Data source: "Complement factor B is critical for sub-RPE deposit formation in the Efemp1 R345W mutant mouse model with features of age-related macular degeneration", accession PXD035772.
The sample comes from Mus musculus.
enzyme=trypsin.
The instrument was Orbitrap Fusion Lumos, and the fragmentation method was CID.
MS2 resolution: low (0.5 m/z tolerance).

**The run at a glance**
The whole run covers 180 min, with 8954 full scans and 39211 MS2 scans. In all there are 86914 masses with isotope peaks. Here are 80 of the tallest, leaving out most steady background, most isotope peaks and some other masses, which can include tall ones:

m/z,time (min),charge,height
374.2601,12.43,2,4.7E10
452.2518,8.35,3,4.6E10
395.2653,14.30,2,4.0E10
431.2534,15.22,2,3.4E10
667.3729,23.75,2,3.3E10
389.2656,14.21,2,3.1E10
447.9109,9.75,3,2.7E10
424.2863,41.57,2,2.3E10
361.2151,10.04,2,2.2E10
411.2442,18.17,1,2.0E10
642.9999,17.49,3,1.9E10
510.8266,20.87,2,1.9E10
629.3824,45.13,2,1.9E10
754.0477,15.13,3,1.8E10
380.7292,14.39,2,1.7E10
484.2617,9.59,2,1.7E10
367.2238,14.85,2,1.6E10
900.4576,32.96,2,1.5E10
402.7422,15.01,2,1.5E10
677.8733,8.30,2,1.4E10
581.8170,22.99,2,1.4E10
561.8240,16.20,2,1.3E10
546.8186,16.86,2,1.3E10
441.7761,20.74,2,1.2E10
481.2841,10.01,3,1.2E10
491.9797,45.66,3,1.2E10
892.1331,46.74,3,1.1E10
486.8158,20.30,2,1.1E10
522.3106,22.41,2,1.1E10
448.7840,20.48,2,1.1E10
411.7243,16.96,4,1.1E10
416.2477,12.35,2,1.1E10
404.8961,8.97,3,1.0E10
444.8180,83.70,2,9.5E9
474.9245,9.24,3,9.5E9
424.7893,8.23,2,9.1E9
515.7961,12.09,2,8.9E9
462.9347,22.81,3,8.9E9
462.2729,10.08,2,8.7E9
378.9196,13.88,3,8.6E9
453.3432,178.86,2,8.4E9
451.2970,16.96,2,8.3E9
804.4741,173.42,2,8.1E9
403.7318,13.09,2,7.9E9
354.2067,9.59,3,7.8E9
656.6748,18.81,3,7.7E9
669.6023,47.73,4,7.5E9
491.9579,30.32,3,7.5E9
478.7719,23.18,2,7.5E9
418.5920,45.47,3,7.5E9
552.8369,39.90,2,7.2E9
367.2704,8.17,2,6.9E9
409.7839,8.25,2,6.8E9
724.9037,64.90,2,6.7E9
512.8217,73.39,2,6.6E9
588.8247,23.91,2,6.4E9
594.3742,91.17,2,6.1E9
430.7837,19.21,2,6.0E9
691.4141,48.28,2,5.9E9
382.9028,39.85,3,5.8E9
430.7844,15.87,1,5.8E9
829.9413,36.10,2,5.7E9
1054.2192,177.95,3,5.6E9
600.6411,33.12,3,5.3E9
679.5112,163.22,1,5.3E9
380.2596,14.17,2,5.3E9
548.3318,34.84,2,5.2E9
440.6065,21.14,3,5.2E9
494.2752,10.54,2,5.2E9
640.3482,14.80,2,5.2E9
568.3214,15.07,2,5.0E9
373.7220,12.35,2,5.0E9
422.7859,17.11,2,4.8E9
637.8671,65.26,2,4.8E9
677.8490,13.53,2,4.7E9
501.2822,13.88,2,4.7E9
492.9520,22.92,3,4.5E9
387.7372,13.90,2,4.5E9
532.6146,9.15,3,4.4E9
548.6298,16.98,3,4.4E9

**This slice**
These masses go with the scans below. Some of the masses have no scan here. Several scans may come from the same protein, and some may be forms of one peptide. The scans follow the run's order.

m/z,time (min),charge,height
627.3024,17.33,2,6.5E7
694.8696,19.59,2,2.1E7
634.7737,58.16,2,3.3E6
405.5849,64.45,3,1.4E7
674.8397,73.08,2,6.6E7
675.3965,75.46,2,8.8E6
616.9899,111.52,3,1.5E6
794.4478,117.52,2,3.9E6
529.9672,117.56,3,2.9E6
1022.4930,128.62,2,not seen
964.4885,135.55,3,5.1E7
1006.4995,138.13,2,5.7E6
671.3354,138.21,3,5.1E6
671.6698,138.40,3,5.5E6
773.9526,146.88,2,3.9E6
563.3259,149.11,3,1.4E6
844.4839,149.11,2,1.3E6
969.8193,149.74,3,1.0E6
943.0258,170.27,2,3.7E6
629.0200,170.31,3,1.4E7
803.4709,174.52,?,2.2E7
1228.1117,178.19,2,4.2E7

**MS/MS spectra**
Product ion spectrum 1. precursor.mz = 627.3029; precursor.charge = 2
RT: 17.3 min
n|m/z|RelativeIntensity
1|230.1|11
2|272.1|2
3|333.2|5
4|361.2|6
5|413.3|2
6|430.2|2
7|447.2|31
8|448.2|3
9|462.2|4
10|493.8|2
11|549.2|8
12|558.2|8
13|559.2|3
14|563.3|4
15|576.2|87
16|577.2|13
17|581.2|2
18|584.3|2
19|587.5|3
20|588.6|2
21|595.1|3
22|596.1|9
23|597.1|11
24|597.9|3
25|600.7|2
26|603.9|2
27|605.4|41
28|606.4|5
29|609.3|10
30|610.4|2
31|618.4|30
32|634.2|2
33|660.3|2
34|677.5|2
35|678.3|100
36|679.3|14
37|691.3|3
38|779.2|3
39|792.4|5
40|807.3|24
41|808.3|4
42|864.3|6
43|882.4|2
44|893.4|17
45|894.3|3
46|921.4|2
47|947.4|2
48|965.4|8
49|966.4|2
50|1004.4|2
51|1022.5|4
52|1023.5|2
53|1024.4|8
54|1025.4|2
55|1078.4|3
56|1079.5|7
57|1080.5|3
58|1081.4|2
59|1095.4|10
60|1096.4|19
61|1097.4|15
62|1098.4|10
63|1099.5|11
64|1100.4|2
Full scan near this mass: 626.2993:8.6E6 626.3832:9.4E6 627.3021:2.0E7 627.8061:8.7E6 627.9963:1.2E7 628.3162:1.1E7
What it could be:
1. [+229.1629]-MTTDEGTGGR 99%
Protein: Procollagen C-endopeptidase enhancer 1 (Pcolce, Q61398)
Fragment annotation: b4 (678.3) | y6 (576.2) | y5 (447.2) | prec-H2O++ (618.4) | b5 (807.3) | y9 (893.4) | b4 M+1 (679.3) | y6 M+1 (577.2) | y6-H2O (558.2) | b7 (965.4) | b9 (1079.5) | b1 (361.2) | b6 (864.3) | a1 (333.2) | y8 (792.4) | b5 M+1 (808.3) | b2 (462.2) | b8 (1022.5) | b3 (563.3) | y9 M+1 (894.3) | y7 (691.3) | b9 M+1 (1080.5) | y5 M+1 (448.2) | y3-NH3 (272.1) | b4-H2O (660.3) | b7 M+1 (966.4) | y5-NH3 (430.2) | b7-H2O (947.4) | b8-H2O (1004.4) | b8 M+1 (1023.5)

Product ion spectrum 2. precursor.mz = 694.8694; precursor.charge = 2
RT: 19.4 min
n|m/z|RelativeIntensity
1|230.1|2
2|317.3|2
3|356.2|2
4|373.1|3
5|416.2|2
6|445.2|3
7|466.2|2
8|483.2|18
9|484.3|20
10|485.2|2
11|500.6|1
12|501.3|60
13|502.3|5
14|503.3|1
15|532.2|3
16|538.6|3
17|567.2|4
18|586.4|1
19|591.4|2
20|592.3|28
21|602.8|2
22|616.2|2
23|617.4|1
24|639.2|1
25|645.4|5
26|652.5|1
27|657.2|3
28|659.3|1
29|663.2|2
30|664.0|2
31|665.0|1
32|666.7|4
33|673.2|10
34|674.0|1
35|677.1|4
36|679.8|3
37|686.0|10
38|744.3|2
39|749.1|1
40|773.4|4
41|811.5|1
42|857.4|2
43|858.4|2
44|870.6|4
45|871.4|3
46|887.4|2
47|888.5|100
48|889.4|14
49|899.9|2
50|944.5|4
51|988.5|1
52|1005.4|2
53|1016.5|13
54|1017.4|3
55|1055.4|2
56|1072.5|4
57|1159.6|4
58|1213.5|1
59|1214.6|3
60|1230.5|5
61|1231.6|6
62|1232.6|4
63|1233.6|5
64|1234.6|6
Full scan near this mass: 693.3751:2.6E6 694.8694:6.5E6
What it could be:
1. [+229.1629]-SQSLQDQPTR 99%
Protein: Misshapen-like kinase 1 (Mink1, Q9JM52)
Fragment annotation: b6 (888.5) | y4 (501.3) | y4-NH3 (484.3) | y4-H2O (483.2) | b6 M+1 (889.4) | b7 (1016.5) | prec-H2O++ (686.0) | b4 (645.4) | y4 M+1 (502.3) | b5 (773.4) | y8 (944.5) | y9 (1072.5) | y3 (373.1) | b2 (445.2) | b3 (532.2) | b9 (1214.6) | b7 M+1 (1017.4) | y3-NH3 (356.2) | y7 (857.4) | y7 M+1 (858.4) | y4-NH3 M+1 (485.2)

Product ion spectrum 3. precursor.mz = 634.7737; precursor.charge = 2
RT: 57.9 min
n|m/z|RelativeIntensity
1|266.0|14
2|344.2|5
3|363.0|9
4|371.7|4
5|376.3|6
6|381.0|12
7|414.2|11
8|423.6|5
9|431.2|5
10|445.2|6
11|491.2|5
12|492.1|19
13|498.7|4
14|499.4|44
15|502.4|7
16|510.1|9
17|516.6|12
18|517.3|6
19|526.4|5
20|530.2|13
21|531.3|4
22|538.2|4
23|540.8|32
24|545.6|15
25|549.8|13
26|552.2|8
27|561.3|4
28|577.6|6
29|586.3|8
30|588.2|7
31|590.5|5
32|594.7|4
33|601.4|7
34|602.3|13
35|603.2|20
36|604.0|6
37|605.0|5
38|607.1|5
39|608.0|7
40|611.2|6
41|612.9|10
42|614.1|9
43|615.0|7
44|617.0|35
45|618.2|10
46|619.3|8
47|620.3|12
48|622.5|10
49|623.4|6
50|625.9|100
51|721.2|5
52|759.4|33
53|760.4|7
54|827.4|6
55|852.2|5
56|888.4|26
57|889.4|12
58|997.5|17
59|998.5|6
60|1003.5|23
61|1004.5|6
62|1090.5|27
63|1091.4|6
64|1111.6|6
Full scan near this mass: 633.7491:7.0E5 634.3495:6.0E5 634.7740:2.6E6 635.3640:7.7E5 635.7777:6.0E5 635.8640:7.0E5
What it could be:
1. [+229.1629]-NWTQEDSC[+57.0215] 99%
Protein: Phosphoribosylformylglycinamidine synthase (Pfas, Q5SUR0)
Fragment annotation: prec-H2O++ (625.9) | b4 (759.4) | b7 (1090.5) | b5 (888.4) | b6 (1003.5) | a3 (603.2) | y4-H2O (492.1) | y2 (266.0) | b2 (530.2) | y3 (381.0) | b5 M+1 (889.4) | y3-H2O (363.0) | y4 (510.1) | b4 M+1 (760.4) | b7 M+1 (1091.4) | b6 M+1 (1004.5) | b1 (344.2) | y6-H2O (721.2) | b2 M+1 (531.3)

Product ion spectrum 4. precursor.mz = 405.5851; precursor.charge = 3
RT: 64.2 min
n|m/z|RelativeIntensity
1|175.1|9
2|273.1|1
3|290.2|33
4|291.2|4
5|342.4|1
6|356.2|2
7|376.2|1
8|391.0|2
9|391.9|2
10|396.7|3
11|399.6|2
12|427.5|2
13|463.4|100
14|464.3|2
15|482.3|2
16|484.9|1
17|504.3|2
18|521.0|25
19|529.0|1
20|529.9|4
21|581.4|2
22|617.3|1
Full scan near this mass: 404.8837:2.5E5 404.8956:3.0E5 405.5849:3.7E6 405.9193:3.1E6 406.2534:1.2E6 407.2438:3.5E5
What it could be:
1. [+229.1629]-RIVLVDDR 99%
Protein: Phosphoribosylformylglycinamidine synthase (Pfas, Q5SUR0)
Fragment annotation: b6++ (463.4) | y2 (290.2) | b7++ (521.0) | y1 (175.1) | y4 (504.3) | b4++ (356.2)

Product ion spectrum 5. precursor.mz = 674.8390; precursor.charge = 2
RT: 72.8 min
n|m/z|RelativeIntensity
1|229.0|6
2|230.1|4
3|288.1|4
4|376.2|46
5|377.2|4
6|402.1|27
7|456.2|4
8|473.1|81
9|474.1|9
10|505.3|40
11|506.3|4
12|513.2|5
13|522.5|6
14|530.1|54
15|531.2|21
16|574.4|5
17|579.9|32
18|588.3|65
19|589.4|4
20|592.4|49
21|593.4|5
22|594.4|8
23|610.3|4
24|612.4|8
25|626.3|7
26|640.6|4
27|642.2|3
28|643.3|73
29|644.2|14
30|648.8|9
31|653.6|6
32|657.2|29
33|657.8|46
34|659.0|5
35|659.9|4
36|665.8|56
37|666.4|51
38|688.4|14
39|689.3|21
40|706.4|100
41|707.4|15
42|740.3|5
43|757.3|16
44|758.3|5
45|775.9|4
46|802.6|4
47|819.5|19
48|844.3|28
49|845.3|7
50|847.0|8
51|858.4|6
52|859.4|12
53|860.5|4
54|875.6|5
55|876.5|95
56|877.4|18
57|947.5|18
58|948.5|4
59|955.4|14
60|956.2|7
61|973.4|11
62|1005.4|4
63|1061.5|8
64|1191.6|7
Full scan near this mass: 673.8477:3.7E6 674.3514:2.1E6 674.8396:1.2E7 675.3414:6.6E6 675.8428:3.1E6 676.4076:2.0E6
What it could be:
1. [+42.0106]-MNNAGLNSEK[+229.1629] 99%
Protein: Bleomycin hydrolase (Blmh, Q8R016)
Fragment annotation: y4 (706.4) | y6 (876.5) | b4 (473.1) | b6 (643.3) | y9++ (588.3) | prec-H2O++ (665.8) | b5 (530.1) | y3 (592.4) | y1 (376.2) | y2 (505.3) | b8 (844.3) | b3 (402.1) | b5 M+1 (531.2) | y4-NH3 (689.3) | y5 (819.5) | y6 M+1 (877.4) | y7 (947.5) | b7 (757.3) | y4 M+1 (707.4) | b9-H2O (955.4) | y4-H2O (688.4) | b6 M+1 (644.2) | y6-NH3 (859.4) | b9 (973.4) | b4 M+1 (474.1) | y8 (1061.5) | b6-NH3 (626.3) | b8 M+1 (845.3) | y6-H2O (858.4) | b7-NH3 (740.3) | y3 M+1 (593.4) | b5-NH3 (513.2) | y3-H2O (574.4) | b7 M+1 (758.3) | b2 (288.1) | y1 M+1 (377.2) | b4-NH3 (456.2) | y6-NH3 M+1 (860.5) | y2 M+1 (506.3) | y7 M+1 (948.5)

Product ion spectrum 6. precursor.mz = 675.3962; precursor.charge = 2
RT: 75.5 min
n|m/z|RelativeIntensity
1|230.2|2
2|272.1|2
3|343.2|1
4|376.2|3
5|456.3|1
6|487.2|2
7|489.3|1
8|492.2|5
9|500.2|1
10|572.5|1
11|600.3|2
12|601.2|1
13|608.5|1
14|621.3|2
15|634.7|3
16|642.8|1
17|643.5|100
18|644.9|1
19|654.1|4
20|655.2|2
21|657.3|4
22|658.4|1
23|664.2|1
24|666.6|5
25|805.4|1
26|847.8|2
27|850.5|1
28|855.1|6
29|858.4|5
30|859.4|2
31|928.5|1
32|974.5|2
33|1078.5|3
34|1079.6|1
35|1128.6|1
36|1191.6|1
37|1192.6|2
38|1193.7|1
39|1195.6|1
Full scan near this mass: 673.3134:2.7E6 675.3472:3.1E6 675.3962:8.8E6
What it could be:
1. [+229.1629]-QEINM[+15.9949]LK[+229.1629] 90%
Protein: Misshapen-like kinase 1 (Mink1, Q9JM52) (or a close relative)
Fragment annotation: prec-H2O++ (666.6) | y1 (376.2)

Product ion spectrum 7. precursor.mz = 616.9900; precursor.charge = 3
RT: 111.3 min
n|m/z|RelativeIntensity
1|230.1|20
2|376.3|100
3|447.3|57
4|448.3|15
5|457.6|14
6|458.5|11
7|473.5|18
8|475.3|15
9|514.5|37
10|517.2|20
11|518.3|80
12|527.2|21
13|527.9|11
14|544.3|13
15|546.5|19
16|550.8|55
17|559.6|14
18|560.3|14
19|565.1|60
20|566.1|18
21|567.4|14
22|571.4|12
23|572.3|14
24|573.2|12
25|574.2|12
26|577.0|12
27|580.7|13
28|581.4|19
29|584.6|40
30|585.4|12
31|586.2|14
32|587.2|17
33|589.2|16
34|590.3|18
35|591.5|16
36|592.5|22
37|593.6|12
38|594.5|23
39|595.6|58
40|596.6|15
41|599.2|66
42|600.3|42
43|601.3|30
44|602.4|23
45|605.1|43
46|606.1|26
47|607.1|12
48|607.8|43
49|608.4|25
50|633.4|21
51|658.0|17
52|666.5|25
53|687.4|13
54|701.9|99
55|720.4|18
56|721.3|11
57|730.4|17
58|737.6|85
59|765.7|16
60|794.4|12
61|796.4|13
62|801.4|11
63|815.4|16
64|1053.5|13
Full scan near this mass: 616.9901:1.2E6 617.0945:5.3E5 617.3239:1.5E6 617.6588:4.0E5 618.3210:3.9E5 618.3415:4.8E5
What it could be:
1. [+229.1629]-C[+57.0215]YLGATSAYDAAK[+229.1629] 99%
Protein: Gem-associated protein 5 (Gemin5, Q8BX17)
Fragment annotation: y1 (376.3) | b11++ (701.9) | b12++ (737.6) | y3 (518.3) | y2 (447.3) | b10++ or b3 (666.5) | y10++ (592.5) | y4 (633.4) | b8++ (527.2) | y12++ (730.4) | b8 (1053.5) | y5 (796.4) | b5 (794.4)

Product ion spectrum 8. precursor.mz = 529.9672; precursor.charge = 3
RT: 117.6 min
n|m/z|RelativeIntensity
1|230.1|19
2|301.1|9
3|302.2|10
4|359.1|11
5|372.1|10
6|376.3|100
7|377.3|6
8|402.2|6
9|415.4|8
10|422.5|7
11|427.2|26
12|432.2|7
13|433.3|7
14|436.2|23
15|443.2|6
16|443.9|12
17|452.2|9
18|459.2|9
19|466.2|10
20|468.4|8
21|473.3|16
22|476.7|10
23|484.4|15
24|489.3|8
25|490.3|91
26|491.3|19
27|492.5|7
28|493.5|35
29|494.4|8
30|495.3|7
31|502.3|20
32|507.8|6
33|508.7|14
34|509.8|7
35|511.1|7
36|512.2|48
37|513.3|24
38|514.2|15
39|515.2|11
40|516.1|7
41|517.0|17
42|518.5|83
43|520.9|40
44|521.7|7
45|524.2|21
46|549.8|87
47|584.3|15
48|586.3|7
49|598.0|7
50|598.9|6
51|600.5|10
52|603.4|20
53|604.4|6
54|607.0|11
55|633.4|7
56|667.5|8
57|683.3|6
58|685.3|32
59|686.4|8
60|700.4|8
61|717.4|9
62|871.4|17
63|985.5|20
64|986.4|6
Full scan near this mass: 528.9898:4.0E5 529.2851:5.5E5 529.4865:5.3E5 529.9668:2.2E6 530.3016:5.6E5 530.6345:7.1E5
What it could be:
1. [+229.1629]-GPEATWNLNK[+229.1629] 99%
Protein: Lysosome-associated membrane glycoprotein 5 (Lamp5, Q9D387)
Fragment annotation: y1 (376.3) | y2 (490.3) | b8++ (549.8) | b7++ (493.5) | b5 (685.3) | b6-H2O++ (427.2) | b6++ (436.2) | prec-H2O+++ (524.2) | b7 (985.5) | y3 (603.4) | y2 M+1 (491.3) | b6 (871.4) | y2-NH3 (473.3) | b7-H2O++ (484.4) | b4 (584.3) | y1-NH3 or y4++ (359.1) | b9++ (607.0) | y3++ (302.2) | y4 (717.4) | y5++ (452.2) | y4-NH3 (700.4) | b5 M+1 (686.4) | y3-NH3 (586.3) | y3 M+1 (604.4) | y1 M+1 (377.3) | b7 M+1 (986.4)

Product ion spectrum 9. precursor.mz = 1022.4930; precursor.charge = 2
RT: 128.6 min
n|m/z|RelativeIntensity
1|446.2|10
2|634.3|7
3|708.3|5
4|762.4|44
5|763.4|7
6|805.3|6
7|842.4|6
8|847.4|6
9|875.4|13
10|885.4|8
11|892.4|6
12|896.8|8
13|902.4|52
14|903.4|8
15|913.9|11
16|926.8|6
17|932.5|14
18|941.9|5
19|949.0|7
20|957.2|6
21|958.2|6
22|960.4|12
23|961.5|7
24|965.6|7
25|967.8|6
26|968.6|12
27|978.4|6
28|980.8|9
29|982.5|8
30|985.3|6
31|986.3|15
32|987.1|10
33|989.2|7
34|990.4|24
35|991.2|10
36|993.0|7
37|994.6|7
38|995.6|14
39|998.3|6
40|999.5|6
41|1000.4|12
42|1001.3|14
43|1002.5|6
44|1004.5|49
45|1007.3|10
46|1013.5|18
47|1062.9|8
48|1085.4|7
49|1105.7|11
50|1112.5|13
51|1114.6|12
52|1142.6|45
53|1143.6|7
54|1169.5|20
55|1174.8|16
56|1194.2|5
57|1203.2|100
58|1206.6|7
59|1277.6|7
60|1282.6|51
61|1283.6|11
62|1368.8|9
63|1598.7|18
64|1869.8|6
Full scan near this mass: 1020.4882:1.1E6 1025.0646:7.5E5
What it could be:
1. [+229.1629]-TDSNDLGPLPPGW[+31.9898]EER 85%
Protein: E3 ubiquitin-protein ligase NEDD4 (Nedd4, P46935)
Fragment annotation: y7 (902.4) | y11 (1282.6) | b9 (1142.6) | b5 (762.4) | y10 (1169.5) | prec-H2O++ (1013.5) | y14 (1598.7) | b7 (932.5) | y9 (1112.5) | b6 (875.4) | a9 (1114.6) | y11 M+1 (1283.6) | b2 (446.2) | y7-NH3 (885.4) | y7 M+1 (903.4) | y4-NH3 (634.3) | b5 M+1 (763.4) | b9 M+1 (1143.6) | a6 (847.4) | b15 (1869.8) | y6 (805.3) | y5 (708.3)

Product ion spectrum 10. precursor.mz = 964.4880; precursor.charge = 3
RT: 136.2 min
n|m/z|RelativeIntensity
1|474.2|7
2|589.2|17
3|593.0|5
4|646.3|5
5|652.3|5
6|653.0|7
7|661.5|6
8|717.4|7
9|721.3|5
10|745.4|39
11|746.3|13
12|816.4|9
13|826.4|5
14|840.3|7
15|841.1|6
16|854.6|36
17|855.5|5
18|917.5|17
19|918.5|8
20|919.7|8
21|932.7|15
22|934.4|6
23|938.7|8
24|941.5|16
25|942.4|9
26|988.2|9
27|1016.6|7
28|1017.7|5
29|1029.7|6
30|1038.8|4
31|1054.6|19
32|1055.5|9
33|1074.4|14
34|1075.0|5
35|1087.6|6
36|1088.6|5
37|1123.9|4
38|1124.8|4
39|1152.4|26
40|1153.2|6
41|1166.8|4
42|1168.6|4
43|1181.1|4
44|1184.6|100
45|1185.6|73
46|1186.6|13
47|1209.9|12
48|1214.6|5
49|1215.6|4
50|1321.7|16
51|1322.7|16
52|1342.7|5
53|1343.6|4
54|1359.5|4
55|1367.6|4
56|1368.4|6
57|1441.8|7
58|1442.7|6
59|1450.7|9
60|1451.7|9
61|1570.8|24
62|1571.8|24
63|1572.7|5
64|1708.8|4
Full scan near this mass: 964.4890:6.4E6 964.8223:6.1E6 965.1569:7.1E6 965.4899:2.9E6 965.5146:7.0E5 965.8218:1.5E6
What it could be:
1. [+229.1629]-EDDGVPVIC[+57.0215]QVEHPAVTGNLQTQR 99%
Protein: Cell adhesion molecule 1 (Cadm1, Q8R5M8)
Fragment annotation: y11 (1184.6) | y11 M+1 (1185.6) | b5 (745.4) | b13++ (854.6) | y21++ (1152.4) | b12 M+1 (1571.8) | b12 (1570.8) | b8 (1054.6) | y8 (917.5) | b3 (589.2) | y12 (1321.7) | y12 M+1 (1322.7) | b7 (941.5) | y19++ (1074.4) | b5 M+1 (746.3) | y22++ (1209.9) | b8 M+1 (1055.5) | y13 (1450.7) | b16++ (988.2) | b7 M+1 (942.4) | y7 (816.4) | y13 M+1 (1451.7) | b15++ (938.7) | y8 M+1 (918.5) | b11 (1441.8) | b2 (474.2) | y10 (1087.6) | y12++ (661.5) | b11 M+1 (1442.7) | y11++ (593.0) | b10 (1342.7) | y10 M+1 (1088.6) | b9 (1214.6) | b4 (646.3) | y12-H2O++ (652.3) | b9 M+1 (1215.6) | b10 M+1 (1343.6)

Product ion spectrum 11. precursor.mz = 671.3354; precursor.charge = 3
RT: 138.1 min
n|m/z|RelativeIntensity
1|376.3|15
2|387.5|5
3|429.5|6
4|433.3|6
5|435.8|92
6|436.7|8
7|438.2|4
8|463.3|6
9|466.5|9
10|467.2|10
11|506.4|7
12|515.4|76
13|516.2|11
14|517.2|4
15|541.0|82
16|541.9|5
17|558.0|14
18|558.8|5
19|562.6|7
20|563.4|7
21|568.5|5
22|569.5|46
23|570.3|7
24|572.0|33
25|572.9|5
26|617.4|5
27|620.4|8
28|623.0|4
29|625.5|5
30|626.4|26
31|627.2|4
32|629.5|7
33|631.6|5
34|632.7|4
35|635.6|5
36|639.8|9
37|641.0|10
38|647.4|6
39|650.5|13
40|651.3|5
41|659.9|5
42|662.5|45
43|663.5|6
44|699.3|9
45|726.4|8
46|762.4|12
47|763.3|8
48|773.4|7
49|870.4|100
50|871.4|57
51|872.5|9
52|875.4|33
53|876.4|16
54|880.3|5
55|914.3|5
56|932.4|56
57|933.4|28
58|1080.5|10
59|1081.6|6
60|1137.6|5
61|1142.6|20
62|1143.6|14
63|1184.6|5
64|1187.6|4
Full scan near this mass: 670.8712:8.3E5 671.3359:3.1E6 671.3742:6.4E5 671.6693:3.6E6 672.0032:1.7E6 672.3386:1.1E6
Relative to scan 9, the neutral mass is about 31.99 Da lighter. Recurring here: scan 9's b5, b6, b7 and b9. Moved by the same mass: that scan's y6 to 773.4, y7 to 870.4, y9 to 1080.5, y10 to 1137.6.
What it could be:
1. [+229.1629]-TDSNDLGPLPPGWEER 90%
Protein: E3 ubiquitin-protein ligase NEDD4 (Nedd4, P46935)
Fragment annotation: y7 (870.4) | y7++ (435.8) | y9++ (541.0) | b8++ (515.4) | y7 M+1 (871.4) | b7 (932.4) | y10++ (569.5) | b6 (875.4) | b9++ (572.0) | b7 M+1 (933.4) | b9 (1142.6) | b6 M+1 (876.4) | b9 M+1 (1143.6) | b5 (762.4) | y9 (1080.5) | b10++ (620.4) | y6 (773.4) | y3 (433.3) | b4 (647.4) | y9 M+1 (1081.6) | b11-H2O++ (659.9) | y10 (1137.6)

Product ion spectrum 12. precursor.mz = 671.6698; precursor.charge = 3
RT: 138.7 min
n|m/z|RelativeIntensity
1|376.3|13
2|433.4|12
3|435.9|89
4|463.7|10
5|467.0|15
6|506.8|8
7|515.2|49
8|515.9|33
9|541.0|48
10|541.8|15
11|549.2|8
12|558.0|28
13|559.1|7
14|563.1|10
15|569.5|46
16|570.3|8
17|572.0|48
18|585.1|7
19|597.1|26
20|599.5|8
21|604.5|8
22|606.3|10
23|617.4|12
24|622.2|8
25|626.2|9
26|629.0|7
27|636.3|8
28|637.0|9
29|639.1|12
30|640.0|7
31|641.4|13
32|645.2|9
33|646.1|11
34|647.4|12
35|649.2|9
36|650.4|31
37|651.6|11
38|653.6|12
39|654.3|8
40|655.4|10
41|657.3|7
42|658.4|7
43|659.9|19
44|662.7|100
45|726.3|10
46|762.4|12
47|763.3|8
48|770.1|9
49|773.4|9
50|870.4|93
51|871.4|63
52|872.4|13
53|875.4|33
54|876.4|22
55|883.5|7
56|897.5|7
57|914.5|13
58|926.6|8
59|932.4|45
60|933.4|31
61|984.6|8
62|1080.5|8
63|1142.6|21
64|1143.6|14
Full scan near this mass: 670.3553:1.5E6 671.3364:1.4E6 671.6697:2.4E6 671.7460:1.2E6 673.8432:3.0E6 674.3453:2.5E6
What it could be:
1. [+229.1629]-TDSNDLGPLPPGWEER as its M+1 isotope 90%
Protein: E3 ubiquitin-protein ligase NEDD4 (Nedd4, P46935)
Fragment annotation: y7 (870.4) | y7++ (435.9) | y7 M+1 (871.4) | b8++ (515.2) | y9++ (541.0) | b9++ (572.0) | y10++ (569.5) | b7 (932.4) | b6 (875.4) | b7 M+1 (933.4) | b6 M+1 (876.4) | b9 (1142.6) | b11-H2O++ (659.9) | b9 M+1 (1143.6) | b5 (762.4) | b4 (647.4) | y3 (433.4) | y6 (773.4) | y11++ (626.2) | y9 (1080.5)

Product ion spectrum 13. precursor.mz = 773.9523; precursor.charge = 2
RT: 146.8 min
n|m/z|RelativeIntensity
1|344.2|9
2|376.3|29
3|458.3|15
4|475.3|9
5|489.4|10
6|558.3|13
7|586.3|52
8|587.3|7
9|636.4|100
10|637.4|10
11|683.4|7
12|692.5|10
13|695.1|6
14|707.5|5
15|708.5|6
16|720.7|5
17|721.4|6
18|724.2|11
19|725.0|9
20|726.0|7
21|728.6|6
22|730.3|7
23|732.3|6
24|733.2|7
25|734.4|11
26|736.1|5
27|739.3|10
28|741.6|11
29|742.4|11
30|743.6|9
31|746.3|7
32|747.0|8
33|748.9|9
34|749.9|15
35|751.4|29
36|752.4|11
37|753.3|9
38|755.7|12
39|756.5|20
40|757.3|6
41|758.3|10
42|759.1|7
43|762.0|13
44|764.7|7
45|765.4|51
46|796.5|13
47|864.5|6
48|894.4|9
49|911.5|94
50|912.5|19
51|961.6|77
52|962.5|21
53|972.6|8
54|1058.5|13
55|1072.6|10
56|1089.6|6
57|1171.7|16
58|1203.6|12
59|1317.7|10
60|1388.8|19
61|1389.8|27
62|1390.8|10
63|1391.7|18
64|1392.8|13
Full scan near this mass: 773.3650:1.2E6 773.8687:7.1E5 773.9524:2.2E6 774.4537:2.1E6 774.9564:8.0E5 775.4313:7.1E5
What it could be:
1. [+229.1629]-NNQPIDFLK[+229.1629] 99%
Protein: Bleomycin hydrolase (Blmh, Q8R016)
Fragment annotation: y3 (636.4) | b6 (911.5) | y6 (961.6) | b3 (586.3) | prec-H2O++ (765.4) | y1 (376.3) | y4 (751.4) | y6 M+1 (962.5) | b6 M+1 (912.5) | b8 (1171.7) | b2 (458.3) | a3 (558.3) | b5 (796.5) | b7 (1058.5) | y8 (1203.6) | y4 M+1 (752.4) | y4-NH3 (734.4) | y2 (489.4) | y3 M+1 (637.4) | y7-NH3 (1072.6) | b1 (344.2) | b6-NH3 (894.4) | b4 (683.4) | b3 M+1 (587.3) | y7 (1089.6) | y5 (864.5)

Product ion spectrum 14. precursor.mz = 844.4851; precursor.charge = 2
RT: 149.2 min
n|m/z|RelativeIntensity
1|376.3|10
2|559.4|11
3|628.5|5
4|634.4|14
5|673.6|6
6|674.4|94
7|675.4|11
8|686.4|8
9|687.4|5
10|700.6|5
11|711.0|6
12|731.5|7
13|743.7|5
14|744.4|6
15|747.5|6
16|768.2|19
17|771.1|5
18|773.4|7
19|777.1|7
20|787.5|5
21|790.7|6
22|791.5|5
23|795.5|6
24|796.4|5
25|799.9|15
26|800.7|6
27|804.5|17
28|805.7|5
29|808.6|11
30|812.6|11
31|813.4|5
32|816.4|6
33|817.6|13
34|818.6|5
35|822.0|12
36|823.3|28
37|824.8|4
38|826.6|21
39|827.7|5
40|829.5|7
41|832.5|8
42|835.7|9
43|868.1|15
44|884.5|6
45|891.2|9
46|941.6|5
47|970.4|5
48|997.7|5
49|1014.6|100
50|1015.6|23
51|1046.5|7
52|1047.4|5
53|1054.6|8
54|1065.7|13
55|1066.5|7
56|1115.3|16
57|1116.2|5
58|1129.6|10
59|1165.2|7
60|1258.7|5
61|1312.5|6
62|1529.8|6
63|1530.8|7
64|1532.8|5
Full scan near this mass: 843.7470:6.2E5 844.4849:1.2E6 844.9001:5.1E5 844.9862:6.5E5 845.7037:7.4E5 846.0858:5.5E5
What it could be:
1. [+229.1629]-SLEDPLGINSGK[+229.1629] 99%
Protein: Integrin alpha-1 (Itga1, Q3V3R4)
Fragment annotation: y8 (1014.6) | b4 (674.4) | y8 M+1 (1015.6) | y6 (804.5) | y4 (634.4) | b3 (559.4) | b4 M+1 (675.4) | y9 (1129.6) | y1 (376.3) | prec-H2O++ (835.7) | y11++ (686.4) | b8 (1054.6) | b6 (884.5) | y5 (747.5) | y6-NH3 (787.5) | y6 M+1 (805.7) | b7 (941.6) | y8-NH3 (997.7) | y10 (1258.7)

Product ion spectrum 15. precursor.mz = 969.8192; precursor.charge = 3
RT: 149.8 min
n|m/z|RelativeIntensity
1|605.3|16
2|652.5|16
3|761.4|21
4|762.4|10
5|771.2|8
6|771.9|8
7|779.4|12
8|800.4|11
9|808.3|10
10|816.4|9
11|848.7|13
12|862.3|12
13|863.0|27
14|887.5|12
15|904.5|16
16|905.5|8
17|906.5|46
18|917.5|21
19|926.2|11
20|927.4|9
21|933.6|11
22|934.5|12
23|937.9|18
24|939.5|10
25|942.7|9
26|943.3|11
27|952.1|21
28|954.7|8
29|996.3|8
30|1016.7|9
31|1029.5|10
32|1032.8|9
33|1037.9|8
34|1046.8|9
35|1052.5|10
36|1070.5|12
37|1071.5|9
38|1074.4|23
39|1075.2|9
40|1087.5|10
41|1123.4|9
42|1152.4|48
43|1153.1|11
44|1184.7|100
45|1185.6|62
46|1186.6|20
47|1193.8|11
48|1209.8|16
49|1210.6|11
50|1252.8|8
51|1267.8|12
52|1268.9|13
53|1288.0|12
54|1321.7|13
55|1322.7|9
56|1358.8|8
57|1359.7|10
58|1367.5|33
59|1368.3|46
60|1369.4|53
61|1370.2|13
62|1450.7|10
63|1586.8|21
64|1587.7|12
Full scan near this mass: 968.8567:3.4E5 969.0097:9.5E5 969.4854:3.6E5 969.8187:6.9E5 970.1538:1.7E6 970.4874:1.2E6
What it could be: none found

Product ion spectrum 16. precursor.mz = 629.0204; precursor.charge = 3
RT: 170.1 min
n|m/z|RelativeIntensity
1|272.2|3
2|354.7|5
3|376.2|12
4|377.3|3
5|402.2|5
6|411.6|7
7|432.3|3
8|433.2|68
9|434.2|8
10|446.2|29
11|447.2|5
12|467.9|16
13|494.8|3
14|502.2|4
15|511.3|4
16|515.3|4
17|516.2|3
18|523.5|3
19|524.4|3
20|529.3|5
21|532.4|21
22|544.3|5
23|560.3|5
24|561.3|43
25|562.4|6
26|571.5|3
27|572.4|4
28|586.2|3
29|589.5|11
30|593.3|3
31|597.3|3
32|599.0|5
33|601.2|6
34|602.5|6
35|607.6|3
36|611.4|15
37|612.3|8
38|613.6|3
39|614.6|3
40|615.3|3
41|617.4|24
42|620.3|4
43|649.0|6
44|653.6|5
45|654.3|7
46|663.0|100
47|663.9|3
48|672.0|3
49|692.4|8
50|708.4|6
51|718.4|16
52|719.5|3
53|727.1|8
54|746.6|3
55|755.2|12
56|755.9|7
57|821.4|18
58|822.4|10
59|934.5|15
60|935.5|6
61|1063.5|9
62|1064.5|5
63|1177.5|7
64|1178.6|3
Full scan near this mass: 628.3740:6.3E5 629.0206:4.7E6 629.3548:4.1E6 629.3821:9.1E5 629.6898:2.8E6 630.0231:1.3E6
What it could be:
1. [+229.1629]-VTVYELENFQGK[+229.1629] 99%
Protein: Beta-crystallin B3 (Crybb3, Q9JJU9)
Fragment annotation: b9++ (663.0) | y2 (433.2) | y3 (561.3) | b7++ (532.4) | b5 (821.4) | b6++ (467.9) | b6 (934.5) | b11++ (755.2) | y1 (376.2) | b8++ (589.5) | y5 (822.4) | b7 (1063.5) | y2 M+1 (434.2) | b10++ (727.1) | b4 (692.4) | b8 (1177.5) | b6 M+1 (935.5) | y3 M+1 (562.4) | y4 (708.4) | b3 (529.3) | a2 (402.2) | y3-NH3 (544.3) | b3-H2O (511.3) | b8 M+1 (1178.6) | y8++ (597.3) | y1 M+1 (377.3)

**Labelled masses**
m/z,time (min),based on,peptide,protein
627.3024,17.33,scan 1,[+229.1629]-MTTDEGTGGR,Pcolce
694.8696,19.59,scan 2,[+229.1629]-SQSLQDQPTR,Mink1
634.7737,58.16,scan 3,[+229.1629]-NWTQEDSC[+57.0215],Pfas
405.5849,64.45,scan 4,[+229.1629]-RIVLVDDR,Pfas
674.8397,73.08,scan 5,[+42.0106]-MNNAGLNSEK[+229.1629],Blmh
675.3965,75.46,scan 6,[+229.1629]-QEINM[+15.9949]LK[+229.1629],Mink1 (or a close relative)
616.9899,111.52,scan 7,[+229.1629]-C[+57.0215]YLGATSAYDAAK[+229.1629],Gemin5
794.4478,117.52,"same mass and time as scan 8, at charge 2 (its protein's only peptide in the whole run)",[+229.1629]-GPEATWNLNK[+229.1629],Lamp5 (rests on one peptide)
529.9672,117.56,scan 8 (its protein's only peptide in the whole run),[+229.1629]-GPEATWNLNK[+229.1629],Lamp5 (rests on one peptide)
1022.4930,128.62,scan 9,[+229.1629]-TDSNDLGPLPPGW[+31.9898]EER,Nedd4
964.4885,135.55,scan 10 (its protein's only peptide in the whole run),[+229.1629]-EDDGVPVIC[+57.0215]QVEHPAVTGNLQTQR,Cadm1 (rests on one peptide)
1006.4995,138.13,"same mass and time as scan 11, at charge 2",[+229.1629]-TDSNDLGPLPPGWEER,Nedd4
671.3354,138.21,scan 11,[+229.1629]-TDSNDLGPLPPGWEER,Nedd4
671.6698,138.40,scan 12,[+229.1629]-TDSNDLGPLPPGWEER as its M+1 isotope,Nedd4
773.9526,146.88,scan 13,[+229.1629]-NNQPIDFLK[+229.1629],Blmh
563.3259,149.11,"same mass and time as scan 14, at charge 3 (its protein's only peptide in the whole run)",[+229.1629]-SLEDPLGINSGK[+229.1629],Itga1 (rests on one peptide)
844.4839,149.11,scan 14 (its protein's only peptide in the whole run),[+229.1629]-SLEDPLGINSGK[+229.1629],Itga1 (rests on one peptide)
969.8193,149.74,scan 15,not assigned,-
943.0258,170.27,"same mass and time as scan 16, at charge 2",[+229.1629]-VTVYELENFQGK[+229.1629],Crybb3
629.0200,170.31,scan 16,[+229.1629]-VTVYELENFQGK[+229.1629],Crybb3
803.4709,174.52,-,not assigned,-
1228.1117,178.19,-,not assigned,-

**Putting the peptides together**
- Scans 2 and 6: 2 peptides of Misshapen-like kinase 1 (Mink1, Q9JM52). These scans cover residues 68-74 and 601-610 of its 1308 residues. 1 of the peptides could also come from a close relative.
- Scans 3 and 4: 2 peptides of Phosphoribosylformylglycinamidine synthase (Pfas, Q5SUR0). These scans cover residues 597-604 and 1330-1337 of its 1337 residues.
- Scans 5 and 13: 2 peptides of Bleomycin hydrolase (Blmh, Q8R016). These scans cover residues 1-10 and 301-309 of its 455 residues.